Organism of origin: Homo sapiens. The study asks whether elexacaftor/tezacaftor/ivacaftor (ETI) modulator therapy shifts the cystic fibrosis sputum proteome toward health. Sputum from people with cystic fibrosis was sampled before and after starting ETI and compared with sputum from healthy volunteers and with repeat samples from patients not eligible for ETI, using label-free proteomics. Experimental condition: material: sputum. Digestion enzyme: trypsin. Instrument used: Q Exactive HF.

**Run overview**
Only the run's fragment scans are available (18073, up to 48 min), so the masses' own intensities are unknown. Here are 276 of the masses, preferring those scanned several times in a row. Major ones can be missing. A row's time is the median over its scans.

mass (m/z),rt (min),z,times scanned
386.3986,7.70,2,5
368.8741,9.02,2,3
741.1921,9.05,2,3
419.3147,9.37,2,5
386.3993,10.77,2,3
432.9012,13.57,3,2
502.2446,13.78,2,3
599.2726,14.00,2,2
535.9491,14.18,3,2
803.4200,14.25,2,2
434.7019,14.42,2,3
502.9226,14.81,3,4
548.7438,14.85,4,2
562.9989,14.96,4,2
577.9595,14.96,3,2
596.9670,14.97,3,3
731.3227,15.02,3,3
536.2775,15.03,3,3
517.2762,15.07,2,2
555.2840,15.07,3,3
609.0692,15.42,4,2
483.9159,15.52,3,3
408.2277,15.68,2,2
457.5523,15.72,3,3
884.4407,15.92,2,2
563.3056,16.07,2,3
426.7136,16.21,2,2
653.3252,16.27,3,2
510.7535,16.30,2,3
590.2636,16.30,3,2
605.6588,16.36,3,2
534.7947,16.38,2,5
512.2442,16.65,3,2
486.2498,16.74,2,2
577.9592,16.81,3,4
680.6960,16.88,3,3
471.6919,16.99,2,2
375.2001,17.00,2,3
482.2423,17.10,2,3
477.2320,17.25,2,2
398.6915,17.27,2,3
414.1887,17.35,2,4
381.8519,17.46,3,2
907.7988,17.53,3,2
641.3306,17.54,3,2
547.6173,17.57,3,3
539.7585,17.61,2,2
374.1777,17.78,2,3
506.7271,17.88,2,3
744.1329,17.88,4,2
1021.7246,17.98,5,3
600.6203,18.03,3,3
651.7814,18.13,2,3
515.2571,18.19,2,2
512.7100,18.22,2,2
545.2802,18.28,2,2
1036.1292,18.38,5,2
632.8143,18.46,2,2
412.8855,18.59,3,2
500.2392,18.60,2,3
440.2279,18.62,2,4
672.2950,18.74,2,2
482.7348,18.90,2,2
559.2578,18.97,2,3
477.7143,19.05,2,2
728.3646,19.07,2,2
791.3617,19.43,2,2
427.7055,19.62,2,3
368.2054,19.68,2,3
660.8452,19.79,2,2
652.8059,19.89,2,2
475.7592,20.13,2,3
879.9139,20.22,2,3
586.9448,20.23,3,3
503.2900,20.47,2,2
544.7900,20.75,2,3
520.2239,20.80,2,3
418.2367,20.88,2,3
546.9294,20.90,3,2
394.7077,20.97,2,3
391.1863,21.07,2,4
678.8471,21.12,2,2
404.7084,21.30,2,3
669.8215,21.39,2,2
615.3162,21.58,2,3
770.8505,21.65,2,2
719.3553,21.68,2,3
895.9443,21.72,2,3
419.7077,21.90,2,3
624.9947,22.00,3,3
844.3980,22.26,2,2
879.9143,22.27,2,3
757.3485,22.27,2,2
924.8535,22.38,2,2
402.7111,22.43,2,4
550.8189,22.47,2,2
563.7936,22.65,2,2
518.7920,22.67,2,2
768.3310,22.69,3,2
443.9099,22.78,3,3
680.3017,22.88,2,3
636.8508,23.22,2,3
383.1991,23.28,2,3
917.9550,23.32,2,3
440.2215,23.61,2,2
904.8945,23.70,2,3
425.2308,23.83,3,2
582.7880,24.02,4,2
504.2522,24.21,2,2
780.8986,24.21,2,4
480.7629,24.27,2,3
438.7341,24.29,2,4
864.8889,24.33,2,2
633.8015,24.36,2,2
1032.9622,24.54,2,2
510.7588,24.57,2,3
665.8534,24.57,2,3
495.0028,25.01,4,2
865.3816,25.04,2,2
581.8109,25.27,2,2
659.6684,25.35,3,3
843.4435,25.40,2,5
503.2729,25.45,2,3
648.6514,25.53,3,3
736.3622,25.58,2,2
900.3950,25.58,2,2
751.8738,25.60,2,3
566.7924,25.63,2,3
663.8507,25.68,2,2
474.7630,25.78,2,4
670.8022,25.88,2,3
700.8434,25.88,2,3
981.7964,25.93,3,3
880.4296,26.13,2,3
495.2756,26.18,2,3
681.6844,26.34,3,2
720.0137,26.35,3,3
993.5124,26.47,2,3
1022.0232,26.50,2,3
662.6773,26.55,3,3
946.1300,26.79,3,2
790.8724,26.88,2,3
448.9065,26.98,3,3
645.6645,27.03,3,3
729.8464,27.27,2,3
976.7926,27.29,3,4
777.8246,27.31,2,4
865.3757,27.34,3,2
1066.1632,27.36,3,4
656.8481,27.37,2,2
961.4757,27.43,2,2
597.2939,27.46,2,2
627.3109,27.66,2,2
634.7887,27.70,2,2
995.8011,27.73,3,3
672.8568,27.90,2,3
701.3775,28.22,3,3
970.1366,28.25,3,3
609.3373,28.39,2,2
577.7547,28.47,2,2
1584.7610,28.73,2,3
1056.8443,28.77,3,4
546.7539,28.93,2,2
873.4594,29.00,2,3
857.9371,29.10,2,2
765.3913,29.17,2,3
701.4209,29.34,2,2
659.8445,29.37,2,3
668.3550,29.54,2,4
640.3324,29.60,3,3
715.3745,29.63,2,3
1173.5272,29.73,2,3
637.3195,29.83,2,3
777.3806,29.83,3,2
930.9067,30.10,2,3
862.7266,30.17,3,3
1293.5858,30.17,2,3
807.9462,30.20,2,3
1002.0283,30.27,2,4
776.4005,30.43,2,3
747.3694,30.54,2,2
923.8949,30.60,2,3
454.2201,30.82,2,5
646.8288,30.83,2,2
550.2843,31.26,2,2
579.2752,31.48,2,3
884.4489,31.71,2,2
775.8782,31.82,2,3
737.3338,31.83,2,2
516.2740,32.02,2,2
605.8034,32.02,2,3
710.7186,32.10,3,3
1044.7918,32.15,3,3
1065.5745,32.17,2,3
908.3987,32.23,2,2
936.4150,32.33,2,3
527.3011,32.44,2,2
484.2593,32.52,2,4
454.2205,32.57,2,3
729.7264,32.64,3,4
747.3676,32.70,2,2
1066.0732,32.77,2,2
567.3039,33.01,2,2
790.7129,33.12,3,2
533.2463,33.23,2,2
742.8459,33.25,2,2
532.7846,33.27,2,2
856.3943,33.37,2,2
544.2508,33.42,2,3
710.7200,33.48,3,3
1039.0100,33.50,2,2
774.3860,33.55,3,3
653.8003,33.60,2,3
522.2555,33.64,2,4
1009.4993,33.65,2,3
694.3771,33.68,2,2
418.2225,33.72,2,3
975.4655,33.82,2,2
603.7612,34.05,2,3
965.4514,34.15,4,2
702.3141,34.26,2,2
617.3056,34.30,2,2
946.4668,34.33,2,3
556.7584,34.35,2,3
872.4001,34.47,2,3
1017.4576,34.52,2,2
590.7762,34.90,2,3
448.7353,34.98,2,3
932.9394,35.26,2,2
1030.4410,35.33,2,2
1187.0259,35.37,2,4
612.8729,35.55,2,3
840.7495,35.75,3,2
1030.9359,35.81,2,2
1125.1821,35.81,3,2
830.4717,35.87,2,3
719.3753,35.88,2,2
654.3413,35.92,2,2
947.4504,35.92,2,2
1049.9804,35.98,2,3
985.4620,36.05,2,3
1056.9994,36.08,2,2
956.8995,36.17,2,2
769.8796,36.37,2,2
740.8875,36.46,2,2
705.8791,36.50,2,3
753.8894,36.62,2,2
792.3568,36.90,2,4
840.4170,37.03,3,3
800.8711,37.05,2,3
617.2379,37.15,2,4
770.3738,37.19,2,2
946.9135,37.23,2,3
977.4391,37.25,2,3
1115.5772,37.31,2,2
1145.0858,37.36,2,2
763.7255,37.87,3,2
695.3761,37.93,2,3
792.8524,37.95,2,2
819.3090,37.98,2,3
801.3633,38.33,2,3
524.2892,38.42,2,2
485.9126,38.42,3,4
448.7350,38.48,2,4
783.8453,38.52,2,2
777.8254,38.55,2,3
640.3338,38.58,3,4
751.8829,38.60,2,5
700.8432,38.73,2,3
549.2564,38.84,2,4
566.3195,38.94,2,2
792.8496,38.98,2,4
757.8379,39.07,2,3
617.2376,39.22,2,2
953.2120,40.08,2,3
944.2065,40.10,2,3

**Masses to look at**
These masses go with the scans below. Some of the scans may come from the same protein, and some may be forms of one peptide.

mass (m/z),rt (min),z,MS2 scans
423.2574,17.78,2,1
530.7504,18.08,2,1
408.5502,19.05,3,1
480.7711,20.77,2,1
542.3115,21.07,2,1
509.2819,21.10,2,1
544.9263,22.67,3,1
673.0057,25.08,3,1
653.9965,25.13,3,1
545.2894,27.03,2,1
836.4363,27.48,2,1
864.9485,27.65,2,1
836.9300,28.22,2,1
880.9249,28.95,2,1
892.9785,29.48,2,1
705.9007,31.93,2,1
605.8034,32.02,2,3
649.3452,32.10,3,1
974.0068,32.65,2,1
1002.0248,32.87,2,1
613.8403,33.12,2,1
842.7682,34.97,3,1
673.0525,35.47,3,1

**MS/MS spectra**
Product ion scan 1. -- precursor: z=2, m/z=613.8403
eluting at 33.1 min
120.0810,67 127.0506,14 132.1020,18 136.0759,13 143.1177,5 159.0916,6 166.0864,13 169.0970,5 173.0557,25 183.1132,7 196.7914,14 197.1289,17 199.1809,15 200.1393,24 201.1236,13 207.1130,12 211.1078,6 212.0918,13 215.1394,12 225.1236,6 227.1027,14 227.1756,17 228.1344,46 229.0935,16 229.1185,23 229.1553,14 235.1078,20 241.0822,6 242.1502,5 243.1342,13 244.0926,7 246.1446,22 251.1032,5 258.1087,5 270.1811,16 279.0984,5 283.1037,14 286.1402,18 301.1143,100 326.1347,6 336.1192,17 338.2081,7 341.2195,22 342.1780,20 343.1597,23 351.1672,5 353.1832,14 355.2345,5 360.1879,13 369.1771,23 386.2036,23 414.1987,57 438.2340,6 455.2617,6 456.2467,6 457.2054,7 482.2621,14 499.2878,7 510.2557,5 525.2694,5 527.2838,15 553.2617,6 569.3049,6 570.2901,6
What it could be:
- GDQLILNLNNI, 0.99
Marked peaks: {"301.1143": "b3", "414.1987": "b4", "228.1344": "y2-18", "173.0557": "b2", "386.2036": "a4", "343.1597": "y3-17", "229.1185": "y2-17", "341.2195": "ILN internal", "246.1446": "y2", "342.1780": "y3-18", "132.1020": "y1", "527.2838": "b5", "283.1037": "b3-18", "360.1879": "y3", "499.2878": "a5", "570.2901": "y5-17", "455.2617": "y4-18", "456.2467": "y4-17", "510.2557": "b5-17", "355.2345": "QLI internal"}

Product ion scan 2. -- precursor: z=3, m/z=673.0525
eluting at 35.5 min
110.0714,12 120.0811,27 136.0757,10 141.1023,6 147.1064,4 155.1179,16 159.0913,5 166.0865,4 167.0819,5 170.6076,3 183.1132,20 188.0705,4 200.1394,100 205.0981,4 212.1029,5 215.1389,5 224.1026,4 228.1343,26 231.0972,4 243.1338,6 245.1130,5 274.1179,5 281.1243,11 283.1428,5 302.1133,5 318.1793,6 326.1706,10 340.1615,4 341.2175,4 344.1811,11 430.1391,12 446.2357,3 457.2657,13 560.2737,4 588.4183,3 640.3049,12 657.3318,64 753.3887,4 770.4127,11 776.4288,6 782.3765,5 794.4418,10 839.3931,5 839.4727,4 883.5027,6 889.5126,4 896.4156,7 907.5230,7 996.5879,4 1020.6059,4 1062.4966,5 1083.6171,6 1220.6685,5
What it could be:
- NIITEIIHSILLPNQNGK, 0.99
Marked peaks: {"200.1394": "a2", "657.3318": "y6", "228.1343": "b2", "457.2657": "IITE internal", "110.0714": "imm(H)", "640.3049": "y6-17", "344.1811": "ITE internal", "770.4127": "y7", "326.1706": "ITE-18 internal", "907.5230": "b16(2+)", "1083.6171": "y10", "883.5027": "y8", "243.1338": "EI internal", "318.1793": "y3", "1220.6685": "y11", "212.1029": "PN internal", "215.1389": "IT internal", "560.2737": "y5", "753.3887": "y7-17", "231.0972": "TE internal", "340.1615": "PNQ internal", "996.5879": "y9", "341.2175": "b3", "446.2357": "y4"}

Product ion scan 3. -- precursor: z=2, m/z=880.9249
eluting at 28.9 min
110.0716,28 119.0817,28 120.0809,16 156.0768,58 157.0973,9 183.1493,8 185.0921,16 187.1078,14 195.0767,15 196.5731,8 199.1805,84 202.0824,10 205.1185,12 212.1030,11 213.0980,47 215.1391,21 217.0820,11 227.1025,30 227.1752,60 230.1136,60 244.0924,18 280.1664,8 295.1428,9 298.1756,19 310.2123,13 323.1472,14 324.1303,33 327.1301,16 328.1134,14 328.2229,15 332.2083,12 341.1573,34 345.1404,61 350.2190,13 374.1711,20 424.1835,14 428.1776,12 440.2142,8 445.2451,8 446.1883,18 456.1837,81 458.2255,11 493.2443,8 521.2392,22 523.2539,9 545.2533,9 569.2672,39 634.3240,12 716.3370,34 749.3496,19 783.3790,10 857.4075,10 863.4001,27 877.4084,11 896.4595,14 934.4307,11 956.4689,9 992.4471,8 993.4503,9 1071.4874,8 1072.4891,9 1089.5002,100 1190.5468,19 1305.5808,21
What it could be:
- ILTQDTPEFFIDQGH, 0.99
Marked peaks: {"1089.5002": "y9", "199.1805": "a2", "456.1837": "y4", "345.1404": "TQD internal", "230.1136": "TQ internal", "227.1752": "b2", "156.0768": "y1", "213.0980": "y2", "569.2672": "y5", "716.3370": "y6", "341.1573": "y3", "324.1303": "y3-17", "227.1025": "PE internal", "110.0716": "imm(H)", "863.4001": "y7", "521.2392": "PEFF internal", "1305.5808": "y11", "215.1391": "LT internal", "374.1711": "PEF internal", "1190.5468": "y10", "749.3496": "PEFFID internal", "446.1883": "TQDT internal", "244.0924": "QD internal", "120.0809": "imm(F)", "327.1301": "TQD-18 internal", "328.2229": "b3", "424.1835": "EFF internal", "323.1472": "y3-18", "310.2123": "b3-18", "634.3240": "PEFFI internal", "212.1030": "TQ-18 internal", "458.2255": "LTQD internal", "217.0820": "DT internal", "993.4503": "y8 M+1", "1072.4891": "y9-18 M+1", "295.1428": "FF internal", "545.2533": "y9(2+)", "523.2539": "FFID internal", "1071.4874": "y9-18", "992.4471": "y8"}

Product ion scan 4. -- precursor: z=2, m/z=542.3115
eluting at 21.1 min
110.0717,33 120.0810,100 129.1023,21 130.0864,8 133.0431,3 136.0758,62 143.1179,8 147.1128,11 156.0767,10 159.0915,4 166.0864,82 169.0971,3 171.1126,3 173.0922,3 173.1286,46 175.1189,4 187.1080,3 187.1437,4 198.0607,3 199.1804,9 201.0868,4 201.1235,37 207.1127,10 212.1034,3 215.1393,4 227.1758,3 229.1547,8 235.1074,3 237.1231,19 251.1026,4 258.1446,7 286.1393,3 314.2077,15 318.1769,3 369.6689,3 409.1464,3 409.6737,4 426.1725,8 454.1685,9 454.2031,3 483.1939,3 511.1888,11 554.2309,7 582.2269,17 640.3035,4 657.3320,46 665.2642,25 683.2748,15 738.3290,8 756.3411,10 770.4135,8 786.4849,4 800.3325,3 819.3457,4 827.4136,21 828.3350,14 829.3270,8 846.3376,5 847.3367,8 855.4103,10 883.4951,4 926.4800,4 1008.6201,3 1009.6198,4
Relative to scan 2, this peptide measures about 933.53 Da lighter. The peaks in common include scan 2's y3, y6, y7 and y8.
What it could be:
- SILLPNQNGK, 0.99
Marked peaks: {"657.3320": "y6", "173.1286": "a2", "201.1235": "b2", "129.1023": "y1-18", "314.2077": "b3", "147.1128": "y1", "130.0864": "y1-17", "770.4135": "y7", "640.3035": "y6-17", "883.4951": "y8", "318.1769": "y3", "187.1080": "y2-17", "454.2031": "PNQN internal"}

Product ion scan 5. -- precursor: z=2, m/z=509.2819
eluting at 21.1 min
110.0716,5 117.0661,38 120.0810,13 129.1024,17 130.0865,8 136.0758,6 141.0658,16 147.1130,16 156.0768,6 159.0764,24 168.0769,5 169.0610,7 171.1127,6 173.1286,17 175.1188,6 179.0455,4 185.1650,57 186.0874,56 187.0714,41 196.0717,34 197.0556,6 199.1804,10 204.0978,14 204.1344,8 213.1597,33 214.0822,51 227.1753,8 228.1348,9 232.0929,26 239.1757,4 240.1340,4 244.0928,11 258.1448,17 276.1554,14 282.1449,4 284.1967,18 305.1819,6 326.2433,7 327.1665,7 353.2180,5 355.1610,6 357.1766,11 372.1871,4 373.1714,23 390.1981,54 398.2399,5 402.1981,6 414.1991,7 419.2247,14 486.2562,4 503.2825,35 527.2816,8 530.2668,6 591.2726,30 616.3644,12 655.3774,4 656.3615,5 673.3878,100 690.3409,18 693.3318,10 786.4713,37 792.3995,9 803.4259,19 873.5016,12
What it could be:
- [Carbamidomethyl]-SSIGLINEK, 0.90
Marked peaks: {"673.3878": "y6", "390.1981": "y3", "214.0822": "b2-18", "117.0661": "a1", "786.4713": "y7", "503.2825": "y4", "232.0929": "b2", "373.1714": "y3-17", "284.1967": "IGL internal", "258.1448": "y2-18", "129.1024": "y1-18", "147.1130": "y1", "204.0978": "a2", "276.1554": "y2", "873.5016": "y8", "616.3644": "y5", "244.0928": "NE internal", "357.1766": "INE internal", "199.1804": "LI-28 internal", "228.1348": "IN internal", "130.0865": "y1-17", "227.1753": "LI internal", "327.1665": "b3-18", "171.1127": "IG internal", "402.1981": "b4", "656.3615": "y6-17", "398.2399": "GLIN internal", "486.2562": "y4-17", "372.1871": "y3-18", "655.3774": "y6-18"}

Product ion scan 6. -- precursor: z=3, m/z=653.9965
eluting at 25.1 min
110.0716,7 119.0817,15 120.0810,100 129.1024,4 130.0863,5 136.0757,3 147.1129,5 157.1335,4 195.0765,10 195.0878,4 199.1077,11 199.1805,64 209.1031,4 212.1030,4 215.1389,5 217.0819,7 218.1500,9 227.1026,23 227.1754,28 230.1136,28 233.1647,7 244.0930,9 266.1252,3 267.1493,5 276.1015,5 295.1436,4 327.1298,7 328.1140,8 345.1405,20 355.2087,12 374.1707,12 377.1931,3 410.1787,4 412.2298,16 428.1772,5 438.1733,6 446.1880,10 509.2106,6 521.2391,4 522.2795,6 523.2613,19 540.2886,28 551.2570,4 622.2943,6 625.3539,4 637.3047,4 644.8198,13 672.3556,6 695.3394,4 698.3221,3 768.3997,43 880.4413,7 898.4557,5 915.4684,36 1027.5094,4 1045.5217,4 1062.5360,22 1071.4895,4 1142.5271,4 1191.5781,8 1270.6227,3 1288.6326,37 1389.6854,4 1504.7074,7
Against scan 3, the neutral mass is about 199.13 Da heavier. Shared peaks include that scan's b2. Shifted by that mass: scan 3's y1 to 355.2087 (y3 here), y2 to 412.2298 (y4 here), y3 to 540.2886 (y5 here), y5 to 768.3997 (y7 here), y6 to 915.4684 (y8 here).
What it could be:
- ILTQDTPEFFIDQGHAK, 0.99
Marked peaks: {"120.0810": "imm(F)", "199.1805": "a2", "768.3997": "y7", "1288.6326": "y11", "915.4684": "y8", "540.2886": "y5", "230.1136": "TQ internal", "227.1754": "b2", "227.1026": "PE internal", "1062.5360": "y9", "345.1405": "TQD internal", "523.2613": "y5-17", "412.2298": "y4", "644.8198": "y11(2+)", "374.1707": "PEF internal", "355.2087": "y3", "199.1077": "TP internal", "446.1880": "TQDT internal", "244.0930": "QD internal", "218.1500": "y2", "1191.5781": "y10", "1504.7074": "y13", "880.4413": "b8-18", "217.0819": "DT internal", "327.1298": "TQD-18 internal", "110.0716": "imm(H)", "438.1733": "DQGH internal", "672.3556": "b6", "147.1129": "y1", "898.4557": "b8", "130.0863": "y1-17", "267.1493": "FF-28 internal", "215.1389": "LT internal", "212.1030": "TQ-18 internal", "695.3394": "y12(2+)", "195.0878": "GH internal", "1389.6854": "y12", "129.1024": "y1-18", "1027.5094": "b9-18", "637.3047": "y6-18", "209.1031": "HA internal", "521.2391": "PEFF internal", "295.1436": "FF internal", "1045.5217": "b9", "1270.6227": "y11-18", "266.1252": "GHA internal"}

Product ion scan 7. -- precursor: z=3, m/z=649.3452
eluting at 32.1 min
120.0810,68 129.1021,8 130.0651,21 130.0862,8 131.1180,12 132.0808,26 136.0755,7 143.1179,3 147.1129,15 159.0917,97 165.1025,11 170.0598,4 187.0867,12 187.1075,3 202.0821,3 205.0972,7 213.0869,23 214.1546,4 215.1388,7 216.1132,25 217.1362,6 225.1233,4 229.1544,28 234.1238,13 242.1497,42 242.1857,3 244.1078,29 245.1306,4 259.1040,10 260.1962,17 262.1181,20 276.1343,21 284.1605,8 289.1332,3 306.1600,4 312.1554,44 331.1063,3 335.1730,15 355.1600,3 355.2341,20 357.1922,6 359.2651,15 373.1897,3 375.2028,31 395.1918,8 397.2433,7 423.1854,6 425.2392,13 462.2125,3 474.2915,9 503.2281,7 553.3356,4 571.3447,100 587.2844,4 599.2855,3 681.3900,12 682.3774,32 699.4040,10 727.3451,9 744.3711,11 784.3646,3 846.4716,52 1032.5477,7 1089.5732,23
What it could be:
- IQLMNSGIGWFQPDVLK, 0.99
Marked peaks: {"571.3447": "y5", "159.0917": "imm(W)", "120.0810": "imm(F)", "846.4716": "y7", "312.1554": "PDV internal", "242.1497": "b2", "682.3774": "y6-17", "244.1078": "GW internal", "216.1132": "GW-28 internal", "1089.5732": "y9", "213.0869": "PD internal", "276.1343": "FQ internal", "355.2341": "b3", "260.1962": "y2", "359.2651": "y3", "147.1129": "y1", "425.2392": "PDVL internal", "681.3900": "y6-18", "744.3711": "b7", "259.1040": "NSG internal", "699.4040": "y6", "727.3451": "b7-17", "474.2915": "y4", "130.0862": "y1-17", "129.1021": "y1-18", "1032.5477": "y8", "357.1922": "IGW internal", "217.1362": "LM-28 internal", "214.1546": "a2", "553.3356": "y5-18", "225.1233": "b2-17", "245.1306": "LM internal", "373.1897": "QLM internal", "202.0821": "NS internal", "242.1857": "y2-18", "462.2125": "WFQ internal"}

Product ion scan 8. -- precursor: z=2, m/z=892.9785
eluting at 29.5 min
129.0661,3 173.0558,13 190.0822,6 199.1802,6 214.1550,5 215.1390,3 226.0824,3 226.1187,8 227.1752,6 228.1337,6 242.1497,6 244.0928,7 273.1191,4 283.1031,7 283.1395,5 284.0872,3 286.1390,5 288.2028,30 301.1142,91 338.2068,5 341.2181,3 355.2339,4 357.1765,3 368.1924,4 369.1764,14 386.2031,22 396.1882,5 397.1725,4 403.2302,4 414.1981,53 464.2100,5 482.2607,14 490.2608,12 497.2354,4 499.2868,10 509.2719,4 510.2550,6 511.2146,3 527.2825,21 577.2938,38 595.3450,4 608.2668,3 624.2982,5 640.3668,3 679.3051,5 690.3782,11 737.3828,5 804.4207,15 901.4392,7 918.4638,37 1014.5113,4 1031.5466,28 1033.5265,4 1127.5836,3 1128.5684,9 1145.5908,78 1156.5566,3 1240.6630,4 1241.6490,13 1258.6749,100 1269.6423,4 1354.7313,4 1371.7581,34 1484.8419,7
Relative to scan 1, the neutral mass is about 558.28 Da heavier. The peaks in common include scan 1's b2, b3, b4 and b5. Moved by the same mass: that scan's y1 to 690.3782 (y6 here), y2 to 804.4207 (y7 here), y3 to 918.4638 (y8 here).
What it could be:
- GDQLILNLNNISSDRI, 0.99
Marked peaks: {"1258.6749": "y11", "301.1142": "b3", "1145.5908": "y10", "414.1981": "b4", "577.2938": "y5", "918.4638": "y8", "1371.7581": "y12", "288.2028": "y2", "1031.5466": "y9", "386.2031": "y3-17", "527.2825": "b5", "804.4207": "y7", "173.0558": "b2", "1241.6490": "y11-17", "490.2608": "y4", "690.3782": "y6", "499.2868": "a5", "1128.5684": "y10-17", "244.0928": "DQ internal", "901.4392": "y8-17", "1484.8419": "y13", "283.1031": "b3-18", "242.1497": "QL internal", "199.1802": "LI-28 internal", "227.1752": "LI internal", "510.2550": "b5-17", "228.1337": "LN internal", "214.1550": "QL-28 internal", "396.1882": "b4-18", "737.3828": "b7-17", "397.1725": "b4-17", "509.2719": "b5-18", "273.1191": "a3", "403.2302": "y3", "1354.7313": "y12-17", "355.2339": "QLI internal", "1240.6630": "y11-18", "1127.5836": "y10-18", "640.3668": "b6", "284.0872": "b3-17", "341.2181": "ILN internal", "357.1765": "DQL internal"}

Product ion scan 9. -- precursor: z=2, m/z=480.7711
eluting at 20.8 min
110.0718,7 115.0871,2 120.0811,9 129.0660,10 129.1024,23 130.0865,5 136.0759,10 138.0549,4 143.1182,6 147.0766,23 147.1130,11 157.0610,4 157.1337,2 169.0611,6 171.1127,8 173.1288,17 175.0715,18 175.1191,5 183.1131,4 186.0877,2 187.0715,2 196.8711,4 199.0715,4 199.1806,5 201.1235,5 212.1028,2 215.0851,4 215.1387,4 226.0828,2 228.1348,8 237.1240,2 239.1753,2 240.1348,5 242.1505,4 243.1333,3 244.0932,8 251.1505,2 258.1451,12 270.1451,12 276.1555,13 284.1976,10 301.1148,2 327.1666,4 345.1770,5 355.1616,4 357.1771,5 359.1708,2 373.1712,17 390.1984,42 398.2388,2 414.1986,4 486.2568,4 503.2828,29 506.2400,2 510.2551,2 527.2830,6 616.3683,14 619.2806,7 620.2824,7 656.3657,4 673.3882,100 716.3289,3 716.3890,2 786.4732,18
Relative to scan 5, this peptide measures about 57.02 Da lighter. Recurring here: that scan's y1, y2, y3, y4, y5, y6 and y7. Shifted by that mass: scan 5's b2 to 175.0715, b4 to 345.1770.
What it could be:
- SSIGLINEK, 0.99
Marked peaks: {"673.3882": "y6", "390.1984": "y3", "503.2828": "y4", "129.1024": "y1-18", "147.0766": "a2", "786.4732": "y7", "175.0715": "b2", "173.1288": "SI-28 internal", "373.1712": "y3-17", "616.3683": "y5", "276.1555": "y2", "270.1451": "b3-18", "258.1451": "y2-18", "147.1130": "y1", "284.1976": "IGL internal", "244.0932": "NE internal", "228.1348": "IN internal", "171.1127": "IG internal", "143.1182": "IG-28 internal", "345.1770": "b4", "357.1771": "INE internal", "130.0865": "y1-17", "201.1235": "SI internal", "157.0610": "b2-18", "327.1666": "b4-18", "486.2568": "y4-17", "656.3657": "y6-17", "183.1131": "SI-18 internal", "226.0828": "NE-18 internal", "398.2388": "GLIN internal"}

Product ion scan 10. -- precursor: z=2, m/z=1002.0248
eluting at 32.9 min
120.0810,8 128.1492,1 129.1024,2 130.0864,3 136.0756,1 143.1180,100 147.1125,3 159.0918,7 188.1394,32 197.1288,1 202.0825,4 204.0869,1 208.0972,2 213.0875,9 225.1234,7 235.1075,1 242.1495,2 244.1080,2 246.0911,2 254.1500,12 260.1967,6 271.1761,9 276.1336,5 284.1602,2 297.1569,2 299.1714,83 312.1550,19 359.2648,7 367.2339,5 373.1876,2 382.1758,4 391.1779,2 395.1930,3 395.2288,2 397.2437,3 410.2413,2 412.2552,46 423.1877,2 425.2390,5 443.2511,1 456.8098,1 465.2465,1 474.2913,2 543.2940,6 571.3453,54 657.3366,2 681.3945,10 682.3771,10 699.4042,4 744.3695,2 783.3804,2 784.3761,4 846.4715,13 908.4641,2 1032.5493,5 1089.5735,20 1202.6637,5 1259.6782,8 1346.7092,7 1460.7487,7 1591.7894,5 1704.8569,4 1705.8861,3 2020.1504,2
Relative to scan 7, this peptide measures about 57.02 Da heavier. Shared peaks include scan 7's y2, y3, y4, y5, y6, y7, y8 and y9. Shifted by that mass: scan 7's b2 to 299.1714, b3 to 412.2552.
What it could be:
- [Carbamidomethyl]-IQLMNSGIGWFQPDVLK, 0.75
Marked peaks: {"143.1180": "a1", "299.1714": "b2", "571.3453": "y5", "412.2552": "b3", "1089.5735": "y9", "312.1550": "PDV internal", "846.4715": "y7", "682.3771": "y6-17", "681.3945": "y6-18", "213.0875": "PD internal", "271.1761": "a2", "1259.6782": "y11", "120.0810": "imm(F)", "359.2648": "y3", "159.0918": "imm(W)", "1460.7487": "y13", "1346.7092": "y12", "260.1967": "y2", "543.2940": "b4", "425.2390": "PDVL internal", "1032.5493": "y8", "1591.7894": "y14", "276.1336": "FQ internal", "1202.6637": "y10", "699.4042": "y6", "202.0825": "NS internal", "147.1125": "y1", "130.0864": "y1-17", "242.1495": "QL internal", "373.1876": "QLM internal", "244.1080": "GW internal", "129.1024": "y1-18", "783.3804": "b7-18", "391.1779": "GWF internal", "474.2913": "y4", "657.3366": "b5", "744.3695": "b6", "395.2288": "b3-17", "908.4641": "y16-17(2+)", "246.0911": "MN internal"}

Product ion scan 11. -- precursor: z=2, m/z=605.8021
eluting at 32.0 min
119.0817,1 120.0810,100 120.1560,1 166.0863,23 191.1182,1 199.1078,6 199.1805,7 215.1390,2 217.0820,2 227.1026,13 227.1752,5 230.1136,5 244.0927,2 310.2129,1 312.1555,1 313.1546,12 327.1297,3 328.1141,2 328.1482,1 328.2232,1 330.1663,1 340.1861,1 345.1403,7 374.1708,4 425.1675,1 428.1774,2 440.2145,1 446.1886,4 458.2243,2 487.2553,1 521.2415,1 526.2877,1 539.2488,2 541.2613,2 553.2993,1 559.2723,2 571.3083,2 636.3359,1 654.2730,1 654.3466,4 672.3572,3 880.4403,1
Against scan 3, the neutral mass is about 550.25 Da lighter. Shared peaks include scan 3's b2 and b3. Moved by the same mass: scan 3's y6 to 166.0863 (y1 here), y7 to 313.1546 (y2 here), y9 to 539.2488 (y4 here).
What it could be:
- ILTQDTPEFF, 0.99
Marked peaks: {"120.0810": "imm(F)", "166.0863": "y1", "227.1026": "PE internal", "313.1546": "y2", "345.1403": "TQD internal", "199.1805": "a2", "199.1078": "TP internal", "227.1752": "b2", "230.1136": "TQ internal", "374.1708": "PEF internal", "446.1886": "TQDT internal", "654.3466": "b6-18", "672.3572": "b6", "327.1297": "TQD-18 internal", "458.2243": "LTQD internal", "539.2488": "y4", "215.1390": "LT internal", "244.0927": "QD internal", "571.3083": "b5", "217.0820": "DT internal", "328.1482": "TPE internal", "553.2993": "b5-18", "328.2232": "b3", "310.2129": "b3-18", "880.4403": "b8-18", "521.2415": "y4-18"}

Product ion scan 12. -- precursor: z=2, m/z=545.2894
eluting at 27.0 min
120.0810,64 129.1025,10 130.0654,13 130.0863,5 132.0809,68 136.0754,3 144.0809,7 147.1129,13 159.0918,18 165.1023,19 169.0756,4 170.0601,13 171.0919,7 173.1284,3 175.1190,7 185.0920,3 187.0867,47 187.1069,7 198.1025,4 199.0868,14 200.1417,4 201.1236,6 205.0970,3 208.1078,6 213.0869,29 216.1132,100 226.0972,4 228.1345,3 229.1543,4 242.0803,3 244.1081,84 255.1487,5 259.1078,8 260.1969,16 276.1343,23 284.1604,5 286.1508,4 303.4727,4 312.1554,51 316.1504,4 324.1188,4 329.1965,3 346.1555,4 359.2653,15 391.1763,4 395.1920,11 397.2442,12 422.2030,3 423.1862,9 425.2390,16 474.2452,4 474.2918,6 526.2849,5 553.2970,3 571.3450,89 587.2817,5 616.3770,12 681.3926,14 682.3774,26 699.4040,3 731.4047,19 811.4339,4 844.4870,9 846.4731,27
Compared with scan 7, the neutral mass is about 856.45 Da lighter. The peaks in common include scan 7's y1, y2, y3, y4, y5, y6 and y7.
What it could be:
- GWFQPDVLK, 0.99
Marked peaks: {"216.1132": "a2", "571.3450": "y5", "244.1081": "b2", "120.0810": "imm(F)", "312.1554": "PDV internal", "213.0869": "PD internal", "846.4731": "y7", "682.3774": "y6-17", "276.1343": "FQ internal", "159.0918": "imm(W)", "260.1969": "y2", "425.2390": "PDVL internal", "359.2653": "y3", "681.3926": "y6-18", "147.1129": "y1", "129.1025": "y1-18", "474.2918": "y4", "130.0863": "y1-17", "226.0972": "b2-18", "391.1763": "b3", "699.4040": "y6", "185.0920": "PD-28 internal"}

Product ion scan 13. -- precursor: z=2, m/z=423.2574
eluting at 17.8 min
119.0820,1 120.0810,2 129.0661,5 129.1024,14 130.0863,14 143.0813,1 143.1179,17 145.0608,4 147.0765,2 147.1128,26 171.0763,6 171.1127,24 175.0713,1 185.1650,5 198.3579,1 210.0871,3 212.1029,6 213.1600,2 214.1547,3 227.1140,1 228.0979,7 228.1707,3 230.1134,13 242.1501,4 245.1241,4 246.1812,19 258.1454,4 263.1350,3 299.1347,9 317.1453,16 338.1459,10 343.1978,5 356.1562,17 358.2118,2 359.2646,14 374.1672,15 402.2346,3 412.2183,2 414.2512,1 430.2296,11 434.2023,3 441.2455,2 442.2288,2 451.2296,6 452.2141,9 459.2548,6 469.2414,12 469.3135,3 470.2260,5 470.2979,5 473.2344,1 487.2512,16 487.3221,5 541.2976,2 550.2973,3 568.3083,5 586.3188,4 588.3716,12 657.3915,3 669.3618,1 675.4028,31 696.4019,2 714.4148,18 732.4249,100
What it could be:
- LGSTQIVK, 0.99
Marked peaks: {"732.4249": "y7", "675.4028": "y6", "147.1128": "y1", "171.1127": "b2", "246.1812": "y2", "714.4148": "y7-18", "143.1179": "a2", "487.2512": "b5", "317.1453": "STQ internal", "374.1672": "GSTQ internal", "130.0863": "y1-17", "129.1024": "y1-18", "359.2646": "y3", "230.1134": "TQ internal", "469.2414": "b5-18", "588.3716": "y5", "430.2296": "STQI internal", "299.1347": "STQ-18 internal", "212.1029": "TQ-18 internal", "459.2548": "a5", "487.3221": "y4", "185.1650": "IV-28 internal", "470.2979": "y4-17", "343.1978": "TQI internal", "470.2260": "b5-17", "258.1454": "b3", "242.1501": "QI internal", "145.0608": "GS internal", "228.1707": "y2-18", "214.1547": "QI-28 internal", "657.3915": "y6-18", "469.3135": "y4-18", "213.1600": "IV internal", "414.2512": "p-18(2+)"}

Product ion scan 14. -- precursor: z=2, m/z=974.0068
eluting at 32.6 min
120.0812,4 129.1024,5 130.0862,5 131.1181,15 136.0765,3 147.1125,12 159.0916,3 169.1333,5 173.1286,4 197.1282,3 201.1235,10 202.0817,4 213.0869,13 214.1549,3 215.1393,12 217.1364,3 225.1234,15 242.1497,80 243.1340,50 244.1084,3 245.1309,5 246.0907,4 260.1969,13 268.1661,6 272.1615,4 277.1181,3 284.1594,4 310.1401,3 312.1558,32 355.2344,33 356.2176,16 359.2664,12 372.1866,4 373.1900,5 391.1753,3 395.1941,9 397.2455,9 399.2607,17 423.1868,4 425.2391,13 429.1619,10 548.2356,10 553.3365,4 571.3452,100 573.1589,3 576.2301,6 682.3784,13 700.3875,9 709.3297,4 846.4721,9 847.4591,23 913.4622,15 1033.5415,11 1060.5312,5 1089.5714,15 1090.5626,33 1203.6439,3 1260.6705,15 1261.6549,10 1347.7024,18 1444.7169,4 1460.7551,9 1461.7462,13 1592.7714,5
Relative to scan 7, the neutral mass is about 0.99 Da heavier. Shared peaks include that scan's b2, b3, y1, y2, y3 and y5. Shifted by that mass: scan 7's y6 to 700.3875, y7 to 847.4591, y8 to 1033.5415, y9 to 1090.5626.
What it could be:
- IQLMNSGIGWFQ[Deamidated]PDVLK, 0.99
Marked peaks: {"571.3452": "y5", "242.1497": "b2", "1090.5626": "y9", "355.2344": "b3", "312.1558": "PDV internal", "847.4591": "y7", "1347.7024": "y12", "1260.6705": "y11", "225.1234": "b2-17", "682.3784": "y6-18", "425.2391": "PDVL internal", "213.0869": "PD internal", "260.1969": "y2", "1461.7462": "y13", "147.1125": "y1", "359.2664": "y3", "1033.5415": "y8", "700.3875": "y6", "130.0862": "y1-17", "245.1309": "LM internal", "1592.7714": "y14", "373.1900": "QLM internal", "129.1024": "y1-18", "553.3365": "y5-18", "246.0907": "MN internal", "372.1866": "NSGI internal", "202.0817": "NS internal", "1444.7169": "y13-17", "120.0812": "imm(F)", "1203.6439": "y10", "244.1084": "GW internal", "391.1753": "GWF internal", "277.1181": "FQ[Deamidated] internal", "214.1549": "a2", "217.1364": "LM-28 internal", "159.0916": "imm(W)"}

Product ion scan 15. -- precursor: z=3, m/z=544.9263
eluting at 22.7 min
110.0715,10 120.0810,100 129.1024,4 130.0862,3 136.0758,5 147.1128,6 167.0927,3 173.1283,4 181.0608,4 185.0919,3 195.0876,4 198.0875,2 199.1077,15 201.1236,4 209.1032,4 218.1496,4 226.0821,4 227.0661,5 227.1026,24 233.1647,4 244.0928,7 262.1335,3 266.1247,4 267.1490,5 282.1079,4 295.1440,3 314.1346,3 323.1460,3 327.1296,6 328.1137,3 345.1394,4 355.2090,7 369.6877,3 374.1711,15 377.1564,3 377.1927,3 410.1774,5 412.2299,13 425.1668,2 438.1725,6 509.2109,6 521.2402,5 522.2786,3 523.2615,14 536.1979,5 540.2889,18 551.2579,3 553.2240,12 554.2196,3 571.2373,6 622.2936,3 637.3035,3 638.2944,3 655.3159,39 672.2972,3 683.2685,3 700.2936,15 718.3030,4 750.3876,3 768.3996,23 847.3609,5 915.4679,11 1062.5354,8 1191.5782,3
Relative to scan 6, this peptide measures about 327.21 Da lighter. Shared peaks include that scan's y2, y3, y4, y5, y7, y8, y9 and y10. Shifted by that mass: that scan's b6 to 345.1394 (b3 here), b8 to 571.2373 (b5 here), b9 to 718.3030 (b6 here).
What it could be:
- QDTPEFFIDQGHAK, 0.99
Marked peaks: {"120.0810": "imm(F)", "655.3159": "y6", "227.1026": "PE internal", "768.3996": "y7", "540.2889": "y5", "199.1077": "TP internal", "374.1711": "PEF internal", "700.2936": "b6-18", "523.2615": "y5-17", "412.2299": "y4", "553.2240": "b5-18", "915.4679": "y8", "110.0715": "imm(H)", "1062.5354": "y9", "355.2090": "y3", "244.0928": "b2", "327.1296": "b3-18", "438.1725": "DQGH internal", "147.1128": "y1", "571.2373": "b5", "847.3609": "b7-18", "227.0661": "b2-17", "521.2402": "PEFF internal", "267.1490": "FF-28 internal", "718.3030": "b6", "226.0821": "b2-18", "129.1024": "y1-18", "218.1496": "y2", "209.1032": "HA internal", "195.0876": "GH internal", "345.1394": "b3", "201.1236": "y2-17", "266.1247": "GHA internal", "167.0927": "GH-28 internal", "323.1460": "QGH internal", "637.3035": "y6-18", "262.1335": "y5-17(2+)", "130.0862": "y1-17", "295.1440": "FF internal", "314.1346": "DTP internal", "1191.5782": "y10", "328.1137": "b3-17", "638.2944": "y6-17", "750.3876": "y7-18", "425.1668": "b4-17"}

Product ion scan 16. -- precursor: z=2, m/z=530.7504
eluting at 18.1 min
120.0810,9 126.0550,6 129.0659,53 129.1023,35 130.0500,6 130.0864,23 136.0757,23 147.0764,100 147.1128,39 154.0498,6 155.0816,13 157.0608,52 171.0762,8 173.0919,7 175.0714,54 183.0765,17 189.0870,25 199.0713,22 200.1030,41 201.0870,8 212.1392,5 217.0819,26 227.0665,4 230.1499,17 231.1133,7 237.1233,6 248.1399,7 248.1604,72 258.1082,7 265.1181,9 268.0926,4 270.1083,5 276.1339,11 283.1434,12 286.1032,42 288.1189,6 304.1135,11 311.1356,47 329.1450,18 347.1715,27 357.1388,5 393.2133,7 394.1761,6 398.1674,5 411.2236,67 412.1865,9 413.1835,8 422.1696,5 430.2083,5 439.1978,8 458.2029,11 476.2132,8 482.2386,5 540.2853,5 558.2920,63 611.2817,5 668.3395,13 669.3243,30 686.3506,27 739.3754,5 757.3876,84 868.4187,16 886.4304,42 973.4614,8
What it could be:
- SSEAQFYTK, 0.99
Marked peaks: {"147.0764": "a2", "757.3876": "y6", "248.1604": "y2", "411.2236": "y3", "558.2920": "y4", "175.0714": "b2", "157.0608": "b2-18", "311.1356": "EAQ-18 internal", "886.4304": "y7", "286.1032": "b3-18", "200.1030": "AQ internal", "147.1128": "y1", "129.1023": "y1-18", "669.3243": "y5-17", "686.3506": "y5", "347.1715": "AQF internal", "217.0819": "SE internal", "189.0870": "SE-28 internal", "130.0864": "y1-17", "136.0757": "imm(Y)", "199.0713": "SE-18 internal", "329.1450": "EAQ internal", "183.0765": "EA-18 internal", "230.1499": "y2-18", "868.4187": "y7-18", "668.3395": "y5-18", "304.1135": "b3", "276.1339": "QF internal", "265.1181": "YT internal", "412.1865": "FYT internal", "120.0810": "imm(F)", "476.2132": "EAQF internal", "439.1978": "QFY internal", "201.0870": "EA internal", "973.4614": "y8", "173.0919": "EA-28 internal", "393.2133": "y3-18", "248.1399": "QF-28 internal", "237.1233": "YT-28 internal", "394.1761": "FYT-18 internal", "288.1189": "SEA internal", "270.1083": "SEA-18 internal", "540.2853": "y4-18", "739.3754": "y6-18", "357.1388": "b4-18"}

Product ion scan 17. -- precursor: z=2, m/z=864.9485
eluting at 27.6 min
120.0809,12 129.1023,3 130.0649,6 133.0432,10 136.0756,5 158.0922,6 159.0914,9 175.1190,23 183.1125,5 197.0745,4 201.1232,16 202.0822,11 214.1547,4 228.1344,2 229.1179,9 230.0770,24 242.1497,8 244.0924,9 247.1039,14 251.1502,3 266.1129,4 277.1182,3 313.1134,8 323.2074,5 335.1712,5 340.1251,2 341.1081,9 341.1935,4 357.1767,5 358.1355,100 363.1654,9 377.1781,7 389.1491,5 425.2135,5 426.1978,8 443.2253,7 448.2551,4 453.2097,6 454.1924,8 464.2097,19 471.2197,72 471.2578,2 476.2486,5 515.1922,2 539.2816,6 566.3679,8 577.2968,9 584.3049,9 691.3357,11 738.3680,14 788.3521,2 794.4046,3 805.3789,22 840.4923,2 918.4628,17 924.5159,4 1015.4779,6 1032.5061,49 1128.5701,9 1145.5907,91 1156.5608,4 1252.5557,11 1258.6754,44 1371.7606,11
What it could be:
- [Carbamidomethyl]-GDQLILNLNNISSDR, 0.50
- GD[Carbamidomethyl]QLILNLNNISSDR, 0.20
The doubt is over which residue is modified.
Marked peaks, assuming the first: {"358.1355": "b3", "1145.5907": "y10", "471.2197": "b4", "1032.5061": "y9", "1258.6754": "y11", "230.0770": "b2", "175.1190": "y1", "805.3789": "y7", "464.2097": "y4", "918.4628": "y8", "201.1232": "IS internal", "1371.7606": "y12", "691.3357": "y6", "202.0822": "a2", "577.2968": "y5", "584.3049": "b5", "341.1081": "b3-17", "1128.5701": "y10-17", "244.0924": "DQ internal", "242.1497": "QL internal", "454.1924": "b4-17", "377.1781": "y3", "443.2253": "a4", "453.2097": "b4-18", "158.0922": "y1-17", "1015.4779": "y9-17", "183.1125": "IS-18 internal", "357.1767": "DQL internal", "214.1547": "QL-28 internal", "924.5159": "b8", "794.4046": "b7-17", "228.1344": "LN internal", "788.3521": "y7-17", "340.1251": "b3-18"}

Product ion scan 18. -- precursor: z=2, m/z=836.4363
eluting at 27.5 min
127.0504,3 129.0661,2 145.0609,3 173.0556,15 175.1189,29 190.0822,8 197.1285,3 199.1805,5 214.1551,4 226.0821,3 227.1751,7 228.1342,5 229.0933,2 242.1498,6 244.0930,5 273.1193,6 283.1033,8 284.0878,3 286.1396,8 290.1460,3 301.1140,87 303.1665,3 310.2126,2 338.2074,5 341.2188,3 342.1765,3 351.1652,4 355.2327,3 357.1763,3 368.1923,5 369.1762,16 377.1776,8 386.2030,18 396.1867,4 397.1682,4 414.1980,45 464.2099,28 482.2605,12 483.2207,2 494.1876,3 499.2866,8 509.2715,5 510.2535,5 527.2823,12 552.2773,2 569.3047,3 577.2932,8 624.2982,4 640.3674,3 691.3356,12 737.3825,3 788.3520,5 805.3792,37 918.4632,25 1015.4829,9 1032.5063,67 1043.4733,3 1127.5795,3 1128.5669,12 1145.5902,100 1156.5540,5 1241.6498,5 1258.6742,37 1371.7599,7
Compared with scan 8, the neutral mass is about 113.08 Da lighter. Recurring here: that scan's b2, b3, b4, b5 and b6. Shifted by that mass: that scan's y2 to 175.1189 (y1 here), y3 to 290.1460 (y2 here), y4 to 377.1776 (y3 here), y5 to 464.2099 (y4 here), y6 to 577.2932 (y5 here).
What it could be:
- GDQLILNLNNISSDR, 0.99
Marked peaks: {"1145.5902": "y10", "301.1140": "b3", "1032.5063": "y9", "414.1980": "b4", "1258.6742": "y11", "805.3792": "y7", "175.1189": "y1", "464.2099": "y4", "918.4632": "y8", "386.2030": "a4", "173.0556": "b2", "527.2823": "b5", "691.3356": "y6", "1128.5669": "y10-17", "1015.4829": "y9-17", "377.1776": "y3", "499.2866": "a5", "283.1033": "b3-18", "577.2932": "y5", "1371.7599": "y12", "227.1751": "LI internal", "273.1193": "a3", "242.1498": "QL internal", "199.1805": "LI-28 internal", "788.3520": "y7-17", "228.1342": "LN internal", "244.0930": "DQ internal", "509.2715": "b5-18", "1241.6498": "y11-17", "510.2535": "b5-17", "396.1867": "b4-18", "397.1682": "b4-17", "214.1551": "QL-28 internal", "355.2327": "QLI internal", "342.1765": "NLN internal", "290.1460": "y2", "357.1763": "DQL internal", "1127.5795": "y10-18", "341.2188": "ILN internal", "284.0878": "b3-17", "640.3674": "b6", "145.0609": "a2", "737.3825": "b7-17", "229.0933": "NN internal"}

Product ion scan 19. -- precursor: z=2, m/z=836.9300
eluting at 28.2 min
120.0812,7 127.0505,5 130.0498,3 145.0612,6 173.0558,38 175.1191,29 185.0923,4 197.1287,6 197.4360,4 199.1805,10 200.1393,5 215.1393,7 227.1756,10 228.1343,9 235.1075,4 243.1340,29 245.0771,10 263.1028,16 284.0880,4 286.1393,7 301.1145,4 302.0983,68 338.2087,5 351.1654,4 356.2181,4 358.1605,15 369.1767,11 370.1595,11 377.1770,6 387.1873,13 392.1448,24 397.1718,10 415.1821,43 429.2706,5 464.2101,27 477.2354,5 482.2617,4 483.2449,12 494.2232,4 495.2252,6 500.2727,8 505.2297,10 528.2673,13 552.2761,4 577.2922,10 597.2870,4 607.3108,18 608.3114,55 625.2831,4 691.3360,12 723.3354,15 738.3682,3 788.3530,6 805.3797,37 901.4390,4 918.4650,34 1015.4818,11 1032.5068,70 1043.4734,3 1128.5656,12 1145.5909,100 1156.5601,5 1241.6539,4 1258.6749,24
Relative to scan 18, this peptide measures about 0.99 Da heavier. Recurring here: that scan's y4, y5, y6, y7, y8, y9, y10 and y11. Shifted by that mass: scan 18's b3 to 302.0983, b4 to 415.1821, b5 to 528.2673.
What it could be:
- GDQ[Deamidated]LILNLNNISSDR, 0.99
Marked peaks: {"1145.5909": "y10", "1032.5068": "y9", "302.0983": "b3", "415.1821": "b4", "173.0558": "b2", "805.3797": "y7", "918.4650": "y8", "175.1191": "y1", "243.1340": "Q[Deamidated]L internal", "464.2101": "y4", "1258.6749": "y11", "358.1605": "DQ[Deamidated]L internal", "387.1873": "a4", "528.2673": "b5", "691.3360": "y6", "1128.5656": "y10-17", "1015.4818": "y9-17", "199.1805": "LI-28 internal", "245.0771": "DQ[Deamidated] internal", "227.1756": "LI internal", "397.1718": "b4-18", "577.2922": "y5", "228.1343": "LN internal", "500.2727": "a5", "215.1393": "Q[Deamidated]L-28 internal", "377.1770": "y3", "145.0612": "a2", "788.3530": "y7-17", "200.1393": "LN-28 internal", "284.0880": "b3-18", "356.2181": "Q[Deamidated]LI internal", "901.4390": "y8-17", "1241.6539": "y11-17", "738.3682": "b7-17"}

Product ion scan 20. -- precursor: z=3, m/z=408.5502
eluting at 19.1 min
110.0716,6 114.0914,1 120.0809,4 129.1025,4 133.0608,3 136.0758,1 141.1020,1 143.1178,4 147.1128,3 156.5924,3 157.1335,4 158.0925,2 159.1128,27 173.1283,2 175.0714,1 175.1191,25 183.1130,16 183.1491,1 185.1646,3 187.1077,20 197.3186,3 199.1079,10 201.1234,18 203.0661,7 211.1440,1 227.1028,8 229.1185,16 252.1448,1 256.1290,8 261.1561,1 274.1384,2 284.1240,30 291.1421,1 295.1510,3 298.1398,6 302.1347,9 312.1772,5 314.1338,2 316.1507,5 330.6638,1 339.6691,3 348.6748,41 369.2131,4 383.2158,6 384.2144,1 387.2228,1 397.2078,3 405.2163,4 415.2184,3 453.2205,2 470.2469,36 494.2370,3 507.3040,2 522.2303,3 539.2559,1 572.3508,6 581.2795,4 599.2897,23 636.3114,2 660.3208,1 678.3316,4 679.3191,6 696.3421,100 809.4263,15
What it could be:
- LDSVLPESAHR, 0.99
Marked peaks: {"696.3421": "y6", "348.6748": "y6(2+)", "470.2469": "y4", "284.1240": "DSV-18 internal", "159.1128": "SV-28 internal", "175.1191": "y1", "599.2897": "y5", "187.1077": "SV internal", "201.1234": "a2", "229.1185": "b2", "809.4263": "y7", "199.1079": "PE-28 internal", "302.1347": "DSV internal", "227.1028": "PE internal", "203.0661": "DS internal", "110.0716": "imm(H)", "298.1398": "b3-18", "679.3191": "y6-17", "383.2158": "y3", "312.1772": "y2", "316.1507": "b3", "581.2795": "y5-18", "405.2163": "y7(2+)", "678.3316": "y6-18", "295.1510": "y2-17", "397.2078": "b4-18", "415.2184": "b4", "339.6691": "y6-18(2+)", "522.2303": "PESAH internal", "156.5924": "y2(2+)", "453.2205": "y4-17", "158.0925": "y1-17", "314.1338": "PES internal", "211.1440": "LP internal", "387.2228": "a4", "183.1491": "LP-28 internal", "175.0714": "DS-28 internal", "291.1421": "y5-18(2+)"}

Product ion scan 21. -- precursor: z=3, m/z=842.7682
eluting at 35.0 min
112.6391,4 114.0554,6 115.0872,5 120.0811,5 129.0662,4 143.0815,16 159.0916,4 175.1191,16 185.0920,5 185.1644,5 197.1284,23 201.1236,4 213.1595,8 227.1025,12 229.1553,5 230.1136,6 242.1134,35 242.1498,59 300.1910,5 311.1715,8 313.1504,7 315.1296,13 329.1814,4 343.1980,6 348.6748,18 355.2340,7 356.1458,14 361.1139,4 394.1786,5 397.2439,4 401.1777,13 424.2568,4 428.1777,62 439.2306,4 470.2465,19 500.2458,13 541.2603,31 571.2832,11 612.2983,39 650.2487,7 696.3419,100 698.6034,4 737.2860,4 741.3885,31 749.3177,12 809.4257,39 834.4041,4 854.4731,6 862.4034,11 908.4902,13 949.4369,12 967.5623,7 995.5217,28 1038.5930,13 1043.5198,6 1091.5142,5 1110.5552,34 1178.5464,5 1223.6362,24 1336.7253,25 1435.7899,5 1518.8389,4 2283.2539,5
Compared with scan 20, this peptide measures about 1302.65 Da heavier. The peaks in common include that scan's y1, y4, y6, y6(2+) and y7.
What it could be:
- AAVLSPEEFM[Oxidation]VLLDSVLPESAHR, 0.95
Marked peaks: {"696.3419": "y6", "242.1498": "b3", "809.4257": "y7", "1110.5552": "y10", "995.5217": "y9", "1336.7253": "y12", "1223.6362": "y11", "470.2465": "y4", "348.6748": "y6(2+)", "143.0815": "b2", "175.1191": "y1", "356.1458": "PEE internal", "908.4902": "y8", "749.3177": "PEEFM[Oxidation]V internal", "227.1025": "PE internal", "213.1595": "VL internal", "355.2340": "b4", "650.2487": "PEEFM[Oxidation] internal", "1435.7899": "y13", "300.1910": "VLS internal", "120.0811": "imm(F)", "185.0920": "SP internal", "115.0872": "a2", "394.1786": "FM[Oxidation]V internal", "1091.5142": "b10", "185.1644": "VL-28 internal", "424.2568": "b5-18", "397.2439": "VLSP internal", "201.1236": "LS internal"}

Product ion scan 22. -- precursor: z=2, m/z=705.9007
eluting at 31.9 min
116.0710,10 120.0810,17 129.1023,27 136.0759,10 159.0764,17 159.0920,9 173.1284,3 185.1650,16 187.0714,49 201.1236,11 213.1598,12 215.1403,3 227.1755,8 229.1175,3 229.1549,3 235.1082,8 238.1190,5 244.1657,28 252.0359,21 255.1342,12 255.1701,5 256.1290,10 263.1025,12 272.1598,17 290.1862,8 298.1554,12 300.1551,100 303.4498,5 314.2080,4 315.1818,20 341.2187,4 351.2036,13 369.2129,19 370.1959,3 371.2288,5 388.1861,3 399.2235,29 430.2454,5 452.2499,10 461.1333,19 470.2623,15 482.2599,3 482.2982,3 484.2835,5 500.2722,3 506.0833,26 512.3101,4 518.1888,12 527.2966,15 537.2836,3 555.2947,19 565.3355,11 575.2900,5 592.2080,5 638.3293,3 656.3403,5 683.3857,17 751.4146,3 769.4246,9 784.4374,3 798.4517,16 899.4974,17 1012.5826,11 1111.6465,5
What it could be:
- DALVLTPASLWKP, 0.99
Marked peaks: {"300.1551": "b3", "187.0714": "b2", "399.2235": "b4", "244.1657": "y2", "315.1818": "WK internal", "555.2947": "PASLW internal", "369.2129": "PASL internal", "899.4974": "y8", "159.0764": "a2", "683.3857": "y6-18", "272.1598": "a3", "798.4517": "y7", "185.1650": "LV-28 internal", "351.2036": "y6(2+)", "213.1598": "LV internal", "201.1236": "SL internal", "1012.5826": "y9", "256.1290": "PAS internal", "116.0710": "y1", "159.0920": "imm(W)", "238.1190": "PAS-18 internal", "1111.6465": "y10", "371.2288": "a4", "430.2454": "y3", "314.2080": "VLT internal", "512.3101": "b5", "215.1403": "LT internal", "173.1284": "SL-28 internal"}

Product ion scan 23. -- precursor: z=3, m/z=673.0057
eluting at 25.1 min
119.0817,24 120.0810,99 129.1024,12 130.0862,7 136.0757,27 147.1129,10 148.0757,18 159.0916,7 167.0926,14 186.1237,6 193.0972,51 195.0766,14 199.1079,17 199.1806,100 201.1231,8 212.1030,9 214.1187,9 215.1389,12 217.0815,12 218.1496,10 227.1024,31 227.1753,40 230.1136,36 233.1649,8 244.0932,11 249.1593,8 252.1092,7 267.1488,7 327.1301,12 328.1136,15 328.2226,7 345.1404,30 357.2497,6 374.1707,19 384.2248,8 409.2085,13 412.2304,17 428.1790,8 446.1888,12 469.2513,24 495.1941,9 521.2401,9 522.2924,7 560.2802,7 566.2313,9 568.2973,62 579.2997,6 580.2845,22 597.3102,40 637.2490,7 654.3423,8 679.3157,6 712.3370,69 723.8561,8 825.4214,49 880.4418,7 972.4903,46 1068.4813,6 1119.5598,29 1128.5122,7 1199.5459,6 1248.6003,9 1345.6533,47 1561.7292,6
Against scan 6, the neutral mass is about 57.03 Da heavier. Recurring here: that scan's b2, y1 and y2. Moved by the same mass: that scan's y3 to 412.2304, y4 to 469.2513, y5 to 597.3102, y7 to 825.4214, y8 to 972.4903.
What it could be:
- ILTQDTPEFFIDQGH[Carbamidomethyl]AK, 0.90
Marked peaks: {"199.1806": "a2", "120.0810": "imm(F)", "712.3370": "y6", "825.4214": "y7", "1345.6533": "y11", "972.4903": "y8", "597.3102": "y5", "227.1753": "b2", "230.1136": "TQ internal", "227.1024": "PE internal", "345.1404": "TQD internal", "1119.5598": "y9", "469.2513": "y4", "580.2845": "y5-17", "374.1707": "PEF internal", "412.2304": "y3", "199.1079": "TP internal", "217.0815": "DT internal", "446.1888": "TQDT internal", "327.1301": "TQD-18 internal", "129.1024": "y1-18", "215.1389": "LT internal", "244.0932": "QD internal", "218.1496": "y2", "147.1129": "y1", "212.1030": "TQ-18 internal", "521.2401": "PEFF internal", "495.1941": "DQGH[Carbamidomethyl] internal", "1248.6003": "y10", "723.8561": "y12(2+)", "654.3423": "b6-18", "201.1231": "y2-17", "328.2226": "b3", "252.1092": "GH[Carbamidomethyl] internal", "880.4418": "b8-18", "560.2802": "y9(2+)", "130.0862": "y1-17", "1561.7292": "y13"}

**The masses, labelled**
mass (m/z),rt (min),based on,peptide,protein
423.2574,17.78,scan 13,LGSTQIVK,BPIFB1
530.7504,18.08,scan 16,SSEAQFYTK,BPIFB1
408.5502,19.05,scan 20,LDSVLPESAHR,BPIFB1
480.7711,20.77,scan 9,SSIGLINEK,BPIFB1
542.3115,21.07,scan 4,SILLPNQNGK,BPIFB1
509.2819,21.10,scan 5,[Carbamidomethyl]-SSIGLINEK,BPIFB1
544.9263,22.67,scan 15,QDTPEFFIDQGHAK,BPIFB1
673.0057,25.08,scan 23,ILTQDTPEFFIDQGH[Carbamidomethyl]AK,BPIFB1
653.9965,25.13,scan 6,ILTQDTPEFFIDQGHAK,BPIFB1
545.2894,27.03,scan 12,GWFQPDVLK,BPIFB1
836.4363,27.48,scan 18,GDQLILNLNNISSDR,BPIFB1
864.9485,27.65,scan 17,[Carbamidomethyl]-GDQLILNLNNISSDR (only a guess),"BPIFB1, if the peptide is right"
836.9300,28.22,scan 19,GDQ[Deamidated]LILNLNNISSDR,BPIFB1
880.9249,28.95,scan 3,ILTQDTPEFFIDQGH,BPIFB1
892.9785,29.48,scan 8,GDQLILNLNNISSDRI,BPIFB1
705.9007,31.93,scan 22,DALVLTPASLWKP,BPIFB1
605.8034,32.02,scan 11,ILTQDTPEFF,BPIFB1
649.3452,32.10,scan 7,IQLMNSGIGWFQPDVLK,BPIFB1
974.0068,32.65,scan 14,IQLMNSGIGWFQ[Deamidated]PDVLK,BPIFB1
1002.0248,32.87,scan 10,[Carbamidomethyl]-IQLMNSGIGWFQPDVLK (uncertain),"BPIFB1, if the peptide is right"
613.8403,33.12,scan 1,GDQLILNLNNI,BPIFB1
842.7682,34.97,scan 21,AAVLSPEEFM[Oxidation]VLLDSVLPESAHR,BPIFB1
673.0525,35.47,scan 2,NIITEIIHSILLPNQNGK,BPIFB1

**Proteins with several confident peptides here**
- Scans 1, 2, 3, 4, 5, 6, 7, 8, 9, 11, 12, 13, 14, 15, 16, 18, 19, 20, 21, 22 and 23: 17 peptides of BPI fold-containing family B member 1 (BPIFB1, Q8TDL5). These scans cover residues 294-316, 319-327, 332-356, 383-441 and 466-478 of its 484 residues. Scans 10 and 17 may belong here too.